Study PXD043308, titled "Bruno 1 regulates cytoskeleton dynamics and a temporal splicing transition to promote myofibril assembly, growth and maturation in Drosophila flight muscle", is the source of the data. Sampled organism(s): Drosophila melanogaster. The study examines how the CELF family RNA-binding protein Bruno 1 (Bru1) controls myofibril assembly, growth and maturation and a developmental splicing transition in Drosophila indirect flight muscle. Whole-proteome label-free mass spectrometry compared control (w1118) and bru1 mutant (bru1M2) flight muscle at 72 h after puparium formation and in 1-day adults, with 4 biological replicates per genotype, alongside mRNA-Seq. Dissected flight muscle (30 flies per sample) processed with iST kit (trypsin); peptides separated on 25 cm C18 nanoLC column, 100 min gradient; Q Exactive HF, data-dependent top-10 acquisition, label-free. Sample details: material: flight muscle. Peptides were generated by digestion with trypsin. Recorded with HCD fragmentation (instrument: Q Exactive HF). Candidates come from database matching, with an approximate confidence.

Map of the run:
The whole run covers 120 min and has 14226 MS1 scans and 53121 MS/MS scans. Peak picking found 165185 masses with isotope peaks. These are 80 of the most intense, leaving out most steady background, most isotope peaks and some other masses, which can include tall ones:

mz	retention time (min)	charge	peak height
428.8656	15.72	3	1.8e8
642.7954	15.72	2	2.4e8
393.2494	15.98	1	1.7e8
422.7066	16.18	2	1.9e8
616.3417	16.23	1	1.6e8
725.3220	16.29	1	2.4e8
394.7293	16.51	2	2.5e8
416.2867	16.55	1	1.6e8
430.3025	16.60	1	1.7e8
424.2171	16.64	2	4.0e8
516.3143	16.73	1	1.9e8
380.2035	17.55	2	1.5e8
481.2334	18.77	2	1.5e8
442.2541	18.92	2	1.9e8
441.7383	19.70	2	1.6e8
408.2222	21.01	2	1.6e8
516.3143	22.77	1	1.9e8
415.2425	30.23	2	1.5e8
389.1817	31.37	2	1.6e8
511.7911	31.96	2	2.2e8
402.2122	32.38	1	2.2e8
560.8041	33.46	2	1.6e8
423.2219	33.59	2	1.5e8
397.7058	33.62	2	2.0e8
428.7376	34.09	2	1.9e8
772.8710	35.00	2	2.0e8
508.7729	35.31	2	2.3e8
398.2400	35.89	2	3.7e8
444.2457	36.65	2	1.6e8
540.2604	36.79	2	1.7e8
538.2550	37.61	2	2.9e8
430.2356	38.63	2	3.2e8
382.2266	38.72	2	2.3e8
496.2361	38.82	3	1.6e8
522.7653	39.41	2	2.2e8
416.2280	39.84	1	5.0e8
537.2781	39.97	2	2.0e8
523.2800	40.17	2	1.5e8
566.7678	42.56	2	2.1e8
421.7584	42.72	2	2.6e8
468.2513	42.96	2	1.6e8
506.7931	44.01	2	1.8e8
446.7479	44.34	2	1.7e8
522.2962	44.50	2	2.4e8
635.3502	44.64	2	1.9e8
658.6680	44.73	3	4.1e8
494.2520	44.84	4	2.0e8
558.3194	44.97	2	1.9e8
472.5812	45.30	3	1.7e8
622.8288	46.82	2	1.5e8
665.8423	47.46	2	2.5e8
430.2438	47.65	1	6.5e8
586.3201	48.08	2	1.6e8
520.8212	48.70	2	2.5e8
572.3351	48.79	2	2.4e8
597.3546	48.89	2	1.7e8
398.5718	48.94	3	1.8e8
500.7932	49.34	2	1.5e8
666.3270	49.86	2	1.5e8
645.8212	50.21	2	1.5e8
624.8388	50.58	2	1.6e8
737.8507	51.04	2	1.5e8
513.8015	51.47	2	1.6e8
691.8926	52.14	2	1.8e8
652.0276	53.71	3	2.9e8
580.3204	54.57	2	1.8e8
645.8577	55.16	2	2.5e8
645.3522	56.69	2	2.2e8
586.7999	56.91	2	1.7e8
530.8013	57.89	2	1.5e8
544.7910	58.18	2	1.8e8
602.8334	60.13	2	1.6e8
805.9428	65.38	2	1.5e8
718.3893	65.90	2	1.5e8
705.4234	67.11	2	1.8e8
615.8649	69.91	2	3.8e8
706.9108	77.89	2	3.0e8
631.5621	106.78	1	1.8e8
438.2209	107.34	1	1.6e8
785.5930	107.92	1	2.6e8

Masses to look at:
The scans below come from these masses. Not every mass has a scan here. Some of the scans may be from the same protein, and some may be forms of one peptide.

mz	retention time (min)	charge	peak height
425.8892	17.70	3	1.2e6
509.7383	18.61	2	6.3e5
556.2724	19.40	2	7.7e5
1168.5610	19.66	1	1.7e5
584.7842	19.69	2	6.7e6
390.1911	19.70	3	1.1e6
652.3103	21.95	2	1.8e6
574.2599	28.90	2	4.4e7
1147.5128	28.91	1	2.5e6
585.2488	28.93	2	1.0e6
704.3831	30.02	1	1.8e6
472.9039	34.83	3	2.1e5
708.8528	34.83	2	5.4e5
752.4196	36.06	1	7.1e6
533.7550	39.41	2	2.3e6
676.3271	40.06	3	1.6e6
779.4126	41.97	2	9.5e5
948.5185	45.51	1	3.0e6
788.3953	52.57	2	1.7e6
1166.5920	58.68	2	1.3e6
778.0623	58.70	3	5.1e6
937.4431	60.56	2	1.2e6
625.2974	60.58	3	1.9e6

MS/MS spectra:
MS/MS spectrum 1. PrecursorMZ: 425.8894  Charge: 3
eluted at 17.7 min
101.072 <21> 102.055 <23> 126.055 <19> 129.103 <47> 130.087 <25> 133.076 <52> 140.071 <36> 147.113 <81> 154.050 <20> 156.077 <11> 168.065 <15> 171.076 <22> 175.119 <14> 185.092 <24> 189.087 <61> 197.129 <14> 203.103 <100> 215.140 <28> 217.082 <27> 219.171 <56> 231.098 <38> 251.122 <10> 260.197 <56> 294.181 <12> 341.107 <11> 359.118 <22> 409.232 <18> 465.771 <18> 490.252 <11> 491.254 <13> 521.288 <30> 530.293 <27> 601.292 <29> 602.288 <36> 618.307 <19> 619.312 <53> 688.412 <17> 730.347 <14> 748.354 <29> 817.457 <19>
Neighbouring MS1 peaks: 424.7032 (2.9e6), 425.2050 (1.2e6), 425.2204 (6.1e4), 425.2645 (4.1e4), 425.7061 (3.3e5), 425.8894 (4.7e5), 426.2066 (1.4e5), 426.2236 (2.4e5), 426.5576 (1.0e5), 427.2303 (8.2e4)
Peak assignments: 102.055 imm. E; 129.103 y(1)-H2O; 130.087 y(1)-NH3; 147.113 y(1); 189.087 a(2); 217.082 b(2); 409.232 y(6)++; 465.771 y(7)++; 521.288 y(8)-H2O++; 530.293 y(8)++; 688.412 y(5); 817.457 y(6)
Interpretation: SEELEEAK[Carbamidomethyl]RK
Confidence in the match: tentative
Other candidates: SEELEE[Carbamidomethyl]AKRK - doubtful

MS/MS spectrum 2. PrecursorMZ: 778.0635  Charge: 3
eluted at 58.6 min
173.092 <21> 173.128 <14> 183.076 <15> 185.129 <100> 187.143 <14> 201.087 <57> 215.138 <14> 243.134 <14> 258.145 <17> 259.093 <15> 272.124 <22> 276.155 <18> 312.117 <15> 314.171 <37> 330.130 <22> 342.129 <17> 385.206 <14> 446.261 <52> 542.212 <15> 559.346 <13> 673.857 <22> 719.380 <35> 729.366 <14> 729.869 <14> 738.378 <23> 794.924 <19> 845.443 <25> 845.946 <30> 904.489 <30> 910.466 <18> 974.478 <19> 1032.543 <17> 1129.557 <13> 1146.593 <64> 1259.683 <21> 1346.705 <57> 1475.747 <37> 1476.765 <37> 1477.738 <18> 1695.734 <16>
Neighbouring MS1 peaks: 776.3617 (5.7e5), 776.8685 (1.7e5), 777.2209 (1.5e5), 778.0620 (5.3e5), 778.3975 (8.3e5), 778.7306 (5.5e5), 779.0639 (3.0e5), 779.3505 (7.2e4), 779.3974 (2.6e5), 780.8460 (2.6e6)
Peak assignments: 173.092 int AE-CO; 183.076 int AE-H2O; 185.129 b(2); 187.143 int TI-CO; 201.087 int AE; 215.138 int TI; 243.134 int IE; 258.145 y(2)-H2O; 259.093 int EE; 272.124 int AEA; 276.155 y(2); 312.117 int EAE-H2O; 314.171 b(3); 330.130 int EAE; 385.206 b(4); 446.261 y(4); 559.346 y(5); 673.857 y(11)++; 719.380 y(6); 729.366 y(12)-H2O++; 729.869 y(12)-NH3++; 738.378 y(12)++; 794.924 y(13)++; 845.443 y(14)++; 845.946 y(14)++ 13C; 904.489 y(7); 974.478 y(16)++; 1032.543 y(8); 1129.557 y(9)-NH3; 1146.593 y(9); 1259.683 y(10); 1346.705 y(11); 1475.747 y(12)
Interpretation: LAEAEETIESLNQK[Carbamidomethyl]C[Carbamidomethyl]IGLEK
Confidence in the match: fairly confident

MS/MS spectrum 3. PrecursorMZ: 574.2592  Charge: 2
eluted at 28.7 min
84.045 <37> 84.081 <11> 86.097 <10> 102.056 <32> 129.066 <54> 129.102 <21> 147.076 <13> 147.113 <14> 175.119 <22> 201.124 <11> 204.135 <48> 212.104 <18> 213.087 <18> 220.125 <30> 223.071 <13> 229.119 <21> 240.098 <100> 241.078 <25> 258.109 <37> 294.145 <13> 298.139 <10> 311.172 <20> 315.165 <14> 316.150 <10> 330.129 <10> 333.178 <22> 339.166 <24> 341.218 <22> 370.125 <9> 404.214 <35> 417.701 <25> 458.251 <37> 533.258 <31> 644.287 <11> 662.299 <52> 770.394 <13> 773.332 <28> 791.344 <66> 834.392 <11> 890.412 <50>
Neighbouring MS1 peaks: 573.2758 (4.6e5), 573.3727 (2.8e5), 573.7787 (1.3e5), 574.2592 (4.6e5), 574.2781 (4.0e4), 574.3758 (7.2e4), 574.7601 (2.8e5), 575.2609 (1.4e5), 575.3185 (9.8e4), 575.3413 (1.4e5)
Peak assignments: 84.045 imm. E-H2O; 84.081 imm. K-NH3; 102.056 a(1); 129.102 y(1)-H2O; 147.113 y(1); 201.124 int VE-CO; 204.135 y(2); 229.119 int VE; 240.098 b(2)-H2O; 258.109 b(2); 315.165 y(3)-H2O; 316.150 y(3)-NH3; 330.129 int EEA; 333.178 y(3); 339.166 b(3)-H2O; 404.214 y(4); 533.258 y(5); 644.287 y(6)-H2O; 662.299 y(6); 773.332 y(7)-H2O; 791.344 y(7); 890.412 y(8)
Interpretation: EQVEEEAEGK
Confidence in the match: confident

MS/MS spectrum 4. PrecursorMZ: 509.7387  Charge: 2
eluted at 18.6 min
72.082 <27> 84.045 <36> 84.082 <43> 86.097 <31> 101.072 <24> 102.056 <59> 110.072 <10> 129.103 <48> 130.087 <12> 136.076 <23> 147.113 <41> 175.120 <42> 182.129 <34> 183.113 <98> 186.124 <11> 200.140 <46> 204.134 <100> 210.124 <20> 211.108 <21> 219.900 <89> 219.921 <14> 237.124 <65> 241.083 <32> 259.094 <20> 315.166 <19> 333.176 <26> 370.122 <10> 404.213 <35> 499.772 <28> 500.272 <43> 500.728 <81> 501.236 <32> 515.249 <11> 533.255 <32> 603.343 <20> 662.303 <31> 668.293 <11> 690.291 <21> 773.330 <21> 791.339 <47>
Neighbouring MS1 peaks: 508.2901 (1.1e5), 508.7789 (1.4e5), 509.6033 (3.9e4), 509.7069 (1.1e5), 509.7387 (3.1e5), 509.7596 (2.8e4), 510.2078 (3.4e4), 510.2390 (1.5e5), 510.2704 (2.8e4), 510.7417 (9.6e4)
Against scan 3, the neutral mass is about 129.04 Da lighter. Shared peaks include that scan's y(1), y(2), y(3), y(4), y(5), y(6) and y(7).
Peak assignments: 72.082 imm. V; 84.045 imm. E-H2O; 84.082 imm. K-NH3; 101.072 a(1); 102.056 imm. E; 129.103 y(1)-H2O; 130.087 y(1)-NH3; 147.113 y(1); 186.124 y(2)-H2O; 200.140 a(2); 204.134 y(2); 210.124 b(2)-H2O; 211.108 b(2)-NH3; 241.083 int EE-H2O; 259.094 int EE; 315.166 y(3)-H2O; 333.176 y(3); 404.213 y(4); 500.728 prec-H2O++; 515.249 y(5)-H2O; 533.255 y(5); 662.303 y(6); 668.293 b(6)-H2O; 773.330 y(7)-H2O; 791.339 y(7)
Interpretation: QVEEEAEGK
Confidence in the match: confident

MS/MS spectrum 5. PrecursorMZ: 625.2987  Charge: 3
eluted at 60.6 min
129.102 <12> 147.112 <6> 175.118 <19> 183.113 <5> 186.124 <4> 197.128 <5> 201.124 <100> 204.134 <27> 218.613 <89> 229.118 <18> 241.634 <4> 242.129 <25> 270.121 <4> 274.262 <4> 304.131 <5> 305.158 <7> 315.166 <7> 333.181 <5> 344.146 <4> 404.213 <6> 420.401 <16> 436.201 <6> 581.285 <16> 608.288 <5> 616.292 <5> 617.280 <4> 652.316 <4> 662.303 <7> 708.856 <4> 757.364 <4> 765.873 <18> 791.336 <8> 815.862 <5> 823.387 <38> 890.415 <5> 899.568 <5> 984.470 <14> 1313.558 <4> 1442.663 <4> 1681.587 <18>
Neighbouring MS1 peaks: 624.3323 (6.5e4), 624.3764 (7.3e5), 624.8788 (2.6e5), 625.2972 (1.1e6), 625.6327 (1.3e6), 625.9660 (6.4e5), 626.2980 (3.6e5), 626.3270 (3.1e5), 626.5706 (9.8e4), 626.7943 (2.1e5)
Compared with scan 3, the neutral mass is about 726.37 Da heavier. Shared peaks include scan 3's y(1), y(2), y(3), y(4), y(6), y(7) and y(8). Moved by the same mass: scan 3's b(2) to 984.470 (b(8) here).
Peak assignments: 129.102 y(1)-H2O; 147.112 y(1); 186.124 y(2)-H2O; 201.124 a(2); 204.134 y(2); 229.118 b(2); 315.166 y(3)-H2O; 333.181 y(3); 344.146 b(3); 404.213 y(4); 652.316 y(11)++; 662.303 y(6); 708.856 y(12)++; 757.364 y(13)-NH3++; 765.873 y(13)++; 791.336 y(7); 823.387 y(14)++; 890.415 y(8); 984.470 b(8)
Interpretation: DLDNLREQVEEEAEGK
Confidence in the match: confident

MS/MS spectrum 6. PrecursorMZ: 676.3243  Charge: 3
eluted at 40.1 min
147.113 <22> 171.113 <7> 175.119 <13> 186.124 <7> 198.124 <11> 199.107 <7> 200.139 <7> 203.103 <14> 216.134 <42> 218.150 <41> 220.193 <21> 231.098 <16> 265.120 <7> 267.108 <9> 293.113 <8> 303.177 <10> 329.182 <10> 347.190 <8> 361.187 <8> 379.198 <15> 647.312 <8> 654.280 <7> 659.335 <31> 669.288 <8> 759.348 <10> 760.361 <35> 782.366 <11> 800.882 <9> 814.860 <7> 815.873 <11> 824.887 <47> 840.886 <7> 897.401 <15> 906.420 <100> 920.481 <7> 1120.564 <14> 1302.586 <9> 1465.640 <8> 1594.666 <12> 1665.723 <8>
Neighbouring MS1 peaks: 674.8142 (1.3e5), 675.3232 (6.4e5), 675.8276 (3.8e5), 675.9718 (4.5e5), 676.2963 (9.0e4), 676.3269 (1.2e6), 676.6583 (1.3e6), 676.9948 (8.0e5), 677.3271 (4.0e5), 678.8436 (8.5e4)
Peak assignments: 147.113 y(1); 171.113 int VA; 198.124 b(2)-H2O; 199.107 b(2)-NH3; 200.139 y(2)-H2O; 216.134 b(2); 218.150 y(2); 265.120 int YE-CO; 293.113 int YE; 329.182 y(3)-H2O; 347.190 y(3); 361.187 b(3)-H2O; 379.198 b(3); 647.312 y(17)+++; 659.335 y(12)++; 760.361 y(14)++; 824.887 y(15)++; 840.886 b(15)++; 906.420 y(16)++
Interpretation: SKYESDGVARSEELEEAK
Confidence in the match: fairly confident

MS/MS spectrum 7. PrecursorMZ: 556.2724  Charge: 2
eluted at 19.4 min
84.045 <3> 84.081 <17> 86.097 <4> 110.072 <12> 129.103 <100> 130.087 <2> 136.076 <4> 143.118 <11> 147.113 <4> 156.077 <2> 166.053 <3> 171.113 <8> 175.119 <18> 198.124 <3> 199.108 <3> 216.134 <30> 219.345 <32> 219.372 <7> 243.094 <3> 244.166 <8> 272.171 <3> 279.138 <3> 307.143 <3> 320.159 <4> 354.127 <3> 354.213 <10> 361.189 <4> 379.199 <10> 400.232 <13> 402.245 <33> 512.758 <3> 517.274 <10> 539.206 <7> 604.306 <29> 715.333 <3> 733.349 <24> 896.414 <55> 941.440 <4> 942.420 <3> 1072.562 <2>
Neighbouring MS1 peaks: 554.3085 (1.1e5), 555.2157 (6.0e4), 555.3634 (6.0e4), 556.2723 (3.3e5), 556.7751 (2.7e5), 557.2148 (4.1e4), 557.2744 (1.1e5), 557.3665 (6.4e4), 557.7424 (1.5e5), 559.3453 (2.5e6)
Peak assignments: 84.045 imm. E-H2O; 84.081 imm. K-NH3; 136.076 imm. Y; 143.118 int VA-CO; 171.113 int VA; 175.119 y(1); 198.124 b(2)-H2O; 199.108 b(2)-NH3; 216.134 b(2); 361.189 b(3)-H2O; 379.199 b(3); 402.245 y(4); 512.758 y(9)++; 517.274 y(5); 604.306 y(6); 715.333 y(7)-H2O; 733.349 y(7); 896.414 y(8)
Interpretation: SKYESDGVAR
Confidence in the match: confident

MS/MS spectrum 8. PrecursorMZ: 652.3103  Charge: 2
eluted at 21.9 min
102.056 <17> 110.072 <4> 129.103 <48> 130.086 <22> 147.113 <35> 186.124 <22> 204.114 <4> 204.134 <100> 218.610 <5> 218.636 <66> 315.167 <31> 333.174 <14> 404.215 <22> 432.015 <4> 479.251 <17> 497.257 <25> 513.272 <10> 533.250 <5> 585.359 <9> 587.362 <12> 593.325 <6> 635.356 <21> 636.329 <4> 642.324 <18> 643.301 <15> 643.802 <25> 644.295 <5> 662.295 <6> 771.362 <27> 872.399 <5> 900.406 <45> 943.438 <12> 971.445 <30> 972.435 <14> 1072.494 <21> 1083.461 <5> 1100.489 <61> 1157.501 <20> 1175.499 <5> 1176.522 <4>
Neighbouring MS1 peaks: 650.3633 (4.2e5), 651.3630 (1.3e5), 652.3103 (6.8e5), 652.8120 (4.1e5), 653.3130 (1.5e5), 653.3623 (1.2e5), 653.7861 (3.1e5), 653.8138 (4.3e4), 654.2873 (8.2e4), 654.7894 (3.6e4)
Compared with scan 3, this peptide measures about 156.10 Da heavier. The peaks in common include that scan's y(1), y(2), y(3), y(4), y(5) and y(6).
Peak assignments: 102.056 imm. E; 129.103 y(1)-H2O; 130.086 y(1)-NH3; 147.113 y(1); 186.124 y(2)-H2O; 204.134 y(2); 315.167 y(3)-H2O; 333.174 y(3); 404.215 y(4); 513.272 b(4); 533.250 y(5); 642.324 b(5); 643.301 prec-H2O++; 643.802 prec-NH3++; 644.295 y(6)-H2O; 662.295 y(6); 771.362 b(6); 872.399 y(8)-H2O; 900.406 b(7); 971.445 b(8); 1072.494 a(9); 1083.461 b(9)-NH3; 1100.489 b(9); 1157.501 b(10)
Interpretation: REQVEEEAEGK
Confidence in the match: confident

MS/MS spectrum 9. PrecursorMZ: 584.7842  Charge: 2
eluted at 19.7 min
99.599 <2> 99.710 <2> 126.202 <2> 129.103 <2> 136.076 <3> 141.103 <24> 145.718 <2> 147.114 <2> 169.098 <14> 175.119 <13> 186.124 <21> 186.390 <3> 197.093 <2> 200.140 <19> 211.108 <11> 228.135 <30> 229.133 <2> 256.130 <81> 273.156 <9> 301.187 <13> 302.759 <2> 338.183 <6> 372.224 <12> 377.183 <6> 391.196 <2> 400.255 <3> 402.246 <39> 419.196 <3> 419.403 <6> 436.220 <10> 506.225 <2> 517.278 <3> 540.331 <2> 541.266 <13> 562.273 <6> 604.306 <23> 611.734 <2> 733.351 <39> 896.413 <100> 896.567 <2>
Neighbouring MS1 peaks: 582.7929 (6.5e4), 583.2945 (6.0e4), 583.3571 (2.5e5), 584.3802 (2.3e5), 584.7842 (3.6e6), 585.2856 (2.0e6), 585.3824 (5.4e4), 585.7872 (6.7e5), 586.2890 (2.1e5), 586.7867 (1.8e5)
Against scan 7, the neutral mass is about 57.02 Da heavier. The peaks in common include scan 7's y(1), y(4), y(5), y(6), y(7) and y(8). Shifted by that mass, divided by the ion's charge: scan 7's b(2) to 273.156, b(3) to 436.220, y(9)++ to 541.266.
Peak assignments: 136.076 imm. Y; 175.119 y(1); 228.135 int GVA; 229.133 y(2)-NH3; 256.130 b(2)-NH3; 273.156 b(2); 402.246 y(4); 419.196 b(3)-NH3; 436.220 b(3); 517.278 y(5); 541.266 y(9)++; 604.306 y(6); 733.351 y(7); 896.413 y(8)
Interpretation: SK[Carbamidomethyl]YESDGVAR
Confidence in the match: fairly confident

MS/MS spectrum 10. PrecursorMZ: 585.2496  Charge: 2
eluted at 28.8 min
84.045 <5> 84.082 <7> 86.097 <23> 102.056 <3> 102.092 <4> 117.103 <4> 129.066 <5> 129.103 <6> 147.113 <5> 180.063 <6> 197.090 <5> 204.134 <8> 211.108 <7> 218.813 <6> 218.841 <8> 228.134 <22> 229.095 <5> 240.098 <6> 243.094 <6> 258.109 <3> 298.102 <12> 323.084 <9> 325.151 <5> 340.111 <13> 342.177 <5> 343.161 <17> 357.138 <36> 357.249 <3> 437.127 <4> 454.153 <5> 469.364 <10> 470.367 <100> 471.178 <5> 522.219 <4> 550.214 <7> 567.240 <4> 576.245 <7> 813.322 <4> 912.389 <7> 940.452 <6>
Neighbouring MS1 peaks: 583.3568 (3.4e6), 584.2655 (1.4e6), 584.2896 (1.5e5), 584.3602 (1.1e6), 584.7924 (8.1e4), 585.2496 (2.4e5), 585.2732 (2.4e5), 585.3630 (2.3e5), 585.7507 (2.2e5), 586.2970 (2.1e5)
Peak assignments: 84.045 imm. E-H2O; 84.082 imm. K-NH3; 102.056 a(1); 129.103 y(1)-H2O; 147.113 y(1); 204.134 y(2); 240.098 b(2)-H2O; 258.109 b(2); 576.245 prec-H2O++; 813.322 y(7); 912.389 y(8)
Interpretation: EQVEEEAEGK and a sodium ion in place of a proton (+21.982 Da), position not fixed by the fragments
Confidence in the match: tentative

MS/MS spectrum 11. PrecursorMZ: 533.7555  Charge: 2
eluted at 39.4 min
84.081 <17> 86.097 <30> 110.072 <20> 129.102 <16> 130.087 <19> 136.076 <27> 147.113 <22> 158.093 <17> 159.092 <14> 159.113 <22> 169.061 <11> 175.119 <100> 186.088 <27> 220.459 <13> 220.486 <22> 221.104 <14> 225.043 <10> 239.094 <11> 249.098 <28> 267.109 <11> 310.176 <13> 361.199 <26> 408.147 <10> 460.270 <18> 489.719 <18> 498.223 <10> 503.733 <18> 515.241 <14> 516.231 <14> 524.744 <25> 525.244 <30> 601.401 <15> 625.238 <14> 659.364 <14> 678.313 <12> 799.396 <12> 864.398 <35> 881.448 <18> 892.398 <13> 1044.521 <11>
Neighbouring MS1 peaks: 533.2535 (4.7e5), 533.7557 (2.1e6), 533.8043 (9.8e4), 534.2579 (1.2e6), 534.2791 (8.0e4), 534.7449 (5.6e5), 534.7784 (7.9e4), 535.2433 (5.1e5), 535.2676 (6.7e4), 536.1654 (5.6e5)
Peak assignments: 158.093 a(2); 159.092 imm. W; 169.061 b(2)-NH3; 175.119 y(1); 186.088 b(2); 361.199 y(2); 408.147 b(4); 460.270 y(3); 489.719 y(8)-NH3++; 525.244 prec-NH3++; 659.364 y(5); 864.398 y(7)-NH3; 892.398 b(8)
Interpretation: ANAEAQVWR + a sodium ion in place of a proton (+21.982 Da) (site open)
Confidence in the match: fairly confident

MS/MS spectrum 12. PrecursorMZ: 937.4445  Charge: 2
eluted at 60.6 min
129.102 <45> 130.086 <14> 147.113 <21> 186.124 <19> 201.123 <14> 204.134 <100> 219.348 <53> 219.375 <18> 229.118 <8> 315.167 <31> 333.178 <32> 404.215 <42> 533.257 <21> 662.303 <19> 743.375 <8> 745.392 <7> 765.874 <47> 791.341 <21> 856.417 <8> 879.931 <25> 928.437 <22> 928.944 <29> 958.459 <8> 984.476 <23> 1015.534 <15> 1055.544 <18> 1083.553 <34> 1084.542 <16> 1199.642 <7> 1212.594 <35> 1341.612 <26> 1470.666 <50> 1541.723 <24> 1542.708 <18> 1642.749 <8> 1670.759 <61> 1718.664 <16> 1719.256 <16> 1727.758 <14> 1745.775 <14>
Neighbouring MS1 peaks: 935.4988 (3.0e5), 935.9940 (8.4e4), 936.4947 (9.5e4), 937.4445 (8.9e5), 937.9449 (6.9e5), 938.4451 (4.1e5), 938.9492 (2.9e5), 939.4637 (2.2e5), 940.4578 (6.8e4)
Same neutral mass as scan 5, in a different charge state and at about the same time. The peaks in common include scan 5's b(8), y(1), y(2), y(3), y(4), y(6), y(7) and y(13)++.
Peak assignments: 129.102 y(1)-H2O; 130.086 y(1)-NH3; 147.113 y(1); 186.124 y(2)-H2O; 201.123 a(2); 204.134 y(2); 229.118 b(2); 315.167 y(3)-H2O; 333.178 y(3); 404.215 y(4); 533.257 y(5); 662.303 y(6); 765.874 y(13)++; 791.341 y(7); 856.417 b(7); 879.931 y(15)++; 928.437 prec-H2O++; 928.944 prec-NH3++; 984.476 b(8); 1055.544 a(9); 1083.553 b(9); 1212.594 b(10); 1341.612 b(11); 1470.666 b(12); 1541.723 b(13); 1642.749 a(14); 1670.759 b(14); 1727.758 b(15)
Interpretation: DLDNLREQVEEEAEGK
Confidence in the match: confident

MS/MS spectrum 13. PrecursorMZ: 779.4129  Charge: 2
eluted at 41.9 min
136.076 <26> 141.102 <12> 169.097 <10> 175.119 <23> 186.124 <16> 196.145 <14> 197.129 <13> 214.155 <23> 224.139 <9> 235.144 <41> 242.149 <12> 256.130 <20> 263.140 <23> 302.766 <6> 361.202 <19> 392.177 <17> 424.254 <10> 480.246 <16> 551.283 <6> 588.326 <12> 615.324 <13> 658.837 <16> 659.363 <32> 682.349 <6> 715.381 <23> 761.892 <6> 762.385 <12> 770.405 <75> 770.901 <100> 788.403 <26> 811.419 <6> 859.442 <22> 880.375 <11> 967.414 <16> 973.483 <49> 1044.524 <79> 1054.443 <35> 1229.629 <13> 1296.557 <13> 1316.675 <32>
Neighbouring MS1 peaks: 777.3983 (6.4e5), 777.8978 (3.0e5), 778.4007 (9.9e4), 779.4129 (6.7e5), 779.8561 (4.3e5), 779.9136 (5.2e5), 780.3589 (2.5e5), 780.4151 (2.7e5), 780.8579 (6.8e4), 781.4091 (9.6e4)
Relative to scan 11, the neutral mass is about 491.31 Da heavier. The peaks in common include that scan's y(1), y(2) and y(5).
Peak assignments: 175.119 y(1); 214.155 a(2); 224.139 b(2)-H2O; 242.149 b(2); 361.202 y(2); 588.326 y(4); 615.324 y(10)++; 658.837 y(11)++; 659.363 y(5); 682.349 b(6)-NH3; 715.381 y(12)++; 770.405 b(7); 770.901 prec-NH3++; 788.403 y(6); 859.442 y(7); 973.483 y(8); 1044.524 y(9); 1229.629 y(10); 1316.675 y(11)
Interpretation: QLSK[Carbamidomethyl]ANAEAQVWR
Confidence in the match: leaning

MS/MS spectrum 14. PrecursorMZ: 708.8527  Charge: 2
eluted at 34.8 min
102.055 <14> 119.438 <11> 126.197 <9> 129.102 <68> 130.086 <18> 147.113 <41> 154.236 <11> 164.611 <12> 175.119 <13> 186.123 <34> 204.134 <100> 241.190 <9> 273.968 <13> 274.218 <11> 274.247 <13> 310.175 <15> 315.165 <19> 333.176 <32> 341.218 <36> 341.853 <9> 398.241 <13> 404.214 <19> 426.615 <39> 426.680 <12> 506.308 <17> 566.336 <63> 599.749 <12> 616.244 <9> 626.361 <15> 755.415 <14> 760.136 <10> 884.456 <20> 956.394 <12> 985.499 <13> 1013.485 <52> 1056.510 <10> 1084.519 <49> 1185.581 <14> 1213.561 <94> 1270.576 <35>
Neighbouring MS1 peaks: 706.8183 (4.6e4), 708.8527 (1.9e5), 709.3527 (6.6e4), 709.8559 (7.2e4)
Against scan 8, this peptide measures about 113.08 Da heavier. Shared peaks include that scan's y(1), y(2), y(3) and y(4). Moved by the same mass: scan 8's b(4) to 626.361 (b(5) here), b(5) to 755.415 (b(6) here), b(6) to 884.456 (b(7) here), b(7) to 1013.485 (b(8) here), b(8) to 1084.519 (b(9) here).
Peak assignments: 102.055 imm. E; 129.102 y(1)-H2O; 130.086 y(1)-NH3; 147.113 y(1); 186.123 y(2)-H2O; 204.134 y(2); 315.165 y(3)-H2O; 333.176 y(3); 404.214 y(4); 626.361 b(5); 755.415 b(6); 884.456 b(7); 985.499 a(8); 1013.485 b(8); 1084.519 b(9); 1213.561 b(10); 1270.576 b(11)
Interpretation: LREQVEEEAEGK
Confidence in the match: confident

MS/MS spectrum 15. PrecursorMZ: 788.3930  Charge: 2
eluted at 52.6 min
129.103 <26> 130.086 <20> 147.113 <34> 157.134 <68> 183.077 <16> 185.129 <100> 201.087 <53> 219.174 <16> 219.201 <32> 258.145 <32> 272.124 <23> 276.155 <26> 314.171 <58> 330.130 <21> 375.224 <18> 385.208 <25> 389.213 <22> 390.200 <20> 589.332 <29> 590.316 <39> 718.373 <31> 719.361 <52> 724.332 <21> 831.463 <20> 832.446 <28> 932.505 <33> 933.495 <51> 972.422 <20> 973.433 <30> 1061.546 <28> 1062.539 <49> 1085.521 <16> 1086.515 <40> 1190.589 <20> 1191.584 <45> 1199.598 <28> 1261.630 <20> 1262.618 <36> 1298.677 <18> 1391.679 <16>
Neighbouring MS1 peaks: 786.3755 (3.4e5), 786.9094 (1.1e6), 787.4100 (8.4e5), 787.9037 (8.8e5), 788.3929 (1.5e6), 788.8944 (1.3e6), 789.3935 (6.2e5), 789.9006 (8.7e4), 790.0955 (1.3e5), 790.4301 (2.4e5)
Against scan 2, this peptide measures about 756.40 Da lighter. Shared peaks include scan 2's b(2), b(3) and b(4). Moved by the same mass: scan 2's y(9) to 390.200 (y(3) here), y(11) to 590.316 (y(5) here), y(12) to 719.361 (y(6) here).
Peak assignments: 129.103 y(1)-H2O; 130.086 y(1)-NH3; 147.113 y(1); 157.134 a(2); 183.077 int AE-H2O; 185.129 b(2); 201.087 int AE; 258.145 y(2)-H2O; 272.124 int AEA; 276.155 y(2); 314.171 b(3); 330.130 int EAE; 385.208 b(4); 390.200 y(3); 590.316 y(5); 719.361 y(6); 832.446 y(7); 933.495 y(8); 1062.539 y(9); 1191.584 y(10); 1262.618 y(11); 1391.679 y(12)
Interpretation: LAEAEETIESLNQ[Deamidated]K
Confidence in the match: fairly confident
Other candidates: LAEAEETIESLN[Deamidated]QK - doubtful

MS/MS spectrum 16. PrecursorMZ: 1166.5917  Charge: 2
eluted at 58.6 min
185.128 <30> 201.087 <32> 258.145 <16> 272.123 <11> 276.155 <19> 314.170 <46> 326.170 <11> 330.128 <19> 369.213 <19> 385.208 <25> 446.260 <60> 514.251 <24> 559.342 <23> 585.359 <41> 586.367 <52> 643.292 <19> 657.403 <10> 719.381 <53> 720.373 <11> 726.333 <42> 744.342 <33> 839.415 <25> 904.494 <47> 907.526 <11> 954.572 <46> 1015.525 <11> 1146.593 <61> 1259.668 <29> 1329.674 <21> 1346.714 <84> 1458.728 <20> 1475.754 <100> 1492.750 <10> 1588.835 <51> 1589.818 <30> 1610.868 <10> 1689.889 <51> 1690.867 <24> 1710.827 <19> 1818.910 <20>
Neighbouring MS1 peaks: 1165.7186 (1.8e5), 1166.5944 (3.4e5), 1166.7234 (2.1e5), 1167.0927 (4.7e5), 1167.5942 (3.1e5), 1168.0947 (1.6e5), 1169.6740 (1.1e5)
Same neutral mass as scan 2, in a different charge state and at about the same time. The peaks in common include that scan's y(4), y(5), y(6), y(7), y(9), y(10), y(11) and y(12).
Peak assignments: 185.128 b(2); 201.087 int AE; 258.145 y(2)-H2O; 272.123 int AEA; 276.155 y(2); 314.170 b(3); 330.128 int EAE; 385.208 b(4); 446.260 y(4); 514.251 b(5); 559.342 y(5); 643.292 b(6); 719.381 y(6); 726.333 b(7)-H2O; 744.342 b(7); 839.415 b(8)-H2O; 904.494 y(7); 1015.525 y(8)-NH3; 1146.593 y(9); 1259.668 y(10); 1329.674 y(11)-NH3; 1346.714 y(11); 1458.728 y(12)-NH3; 1475.754 y(12); 1588.835 y(13); 1689.889 y(14); 1818.910 y(15)
Interpretation: LAEAEETIESLNQK[Carbamidomethyl]C[Carbamidomethyl]IGLEK
Confidence in the match: fairly confident

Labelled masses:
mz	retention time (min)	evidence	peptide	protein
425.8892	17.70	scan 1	SEELEEAK[Carbamidomethyl]RK (uncertain)	Mhc, if the peptide is right
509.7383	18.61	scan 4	QVEEEAEGK	Mhc
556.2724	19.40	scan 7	SKYESDGVAR	Mhc
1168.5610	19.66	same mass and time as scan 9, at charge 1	SK[Carbamidomethyl]YESDGVAR	Mhc
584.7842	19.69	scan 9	SK[Carbamidomethyl]YESDGVAR	Mhc
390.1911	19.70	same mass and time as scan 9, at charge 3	SK[Carbamidomethyl]YESDGVAR	Mhc
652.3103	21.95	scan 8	REQVEEEAEGK	Mhc
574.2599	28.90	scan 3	EQVEEEAEGK	Mhc
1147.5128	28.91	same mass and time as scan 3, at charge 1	EQVEEEAEGK	Mhc
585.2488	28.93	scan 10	EQVEEEAEGK plus a sodium ion in place of a proton (+21.982 Da), site not determined (only a guess)	Mhc, if the peptide is right
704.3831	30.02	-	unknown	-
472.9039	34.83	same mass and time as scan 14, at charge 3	LREQVEEEAEGK	Mhc
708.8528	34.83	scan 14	LREQVEEEAEGK	Mhc
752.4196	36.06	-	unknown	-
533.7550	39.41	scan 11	ANAEAQVWR plus a sodium ion in place of a proton (+21.982 Da), site not determined	Mhc
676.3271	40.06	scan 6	SKYESDGVARSEELEEAK	Mhc
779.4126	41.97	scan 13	QLSK[Carbamidomethyl]ANAEAQVWR (uncertain)	Mhc, if the peptide is right
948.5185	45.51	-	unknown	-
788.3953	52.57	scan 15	LAEAEETIESLNQ[Deamidated]K (site uncertain)	Mhc
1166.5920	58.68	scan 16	LAEAEETIESLNQK[Carbamidomethyl]C[Carbamidomethyl]IGLEK	Mhc
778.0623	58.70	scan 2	LAEAEETIESLNQK[Carbamidomethyl]C[Carbamidomethyl]IGLEK	Mhc
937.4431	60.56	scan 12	DLDNLREQVEEEAEGK	Mhc
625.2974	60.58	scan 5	DLDNLREQVEEEAEGK	Mhc

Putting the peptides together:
- Scans 2, 3, 4, 5, 6, 7, 8, 9, 11, 12, 14, 15 and 16: 10 peptides of Myosin heavy chain, muscle (Mhc, P05661). These scans cover residues 1338-1353, 1363-1389 and 1396-1415 of its 1962 residues. Scans 1, 10 and 13 may belong here too.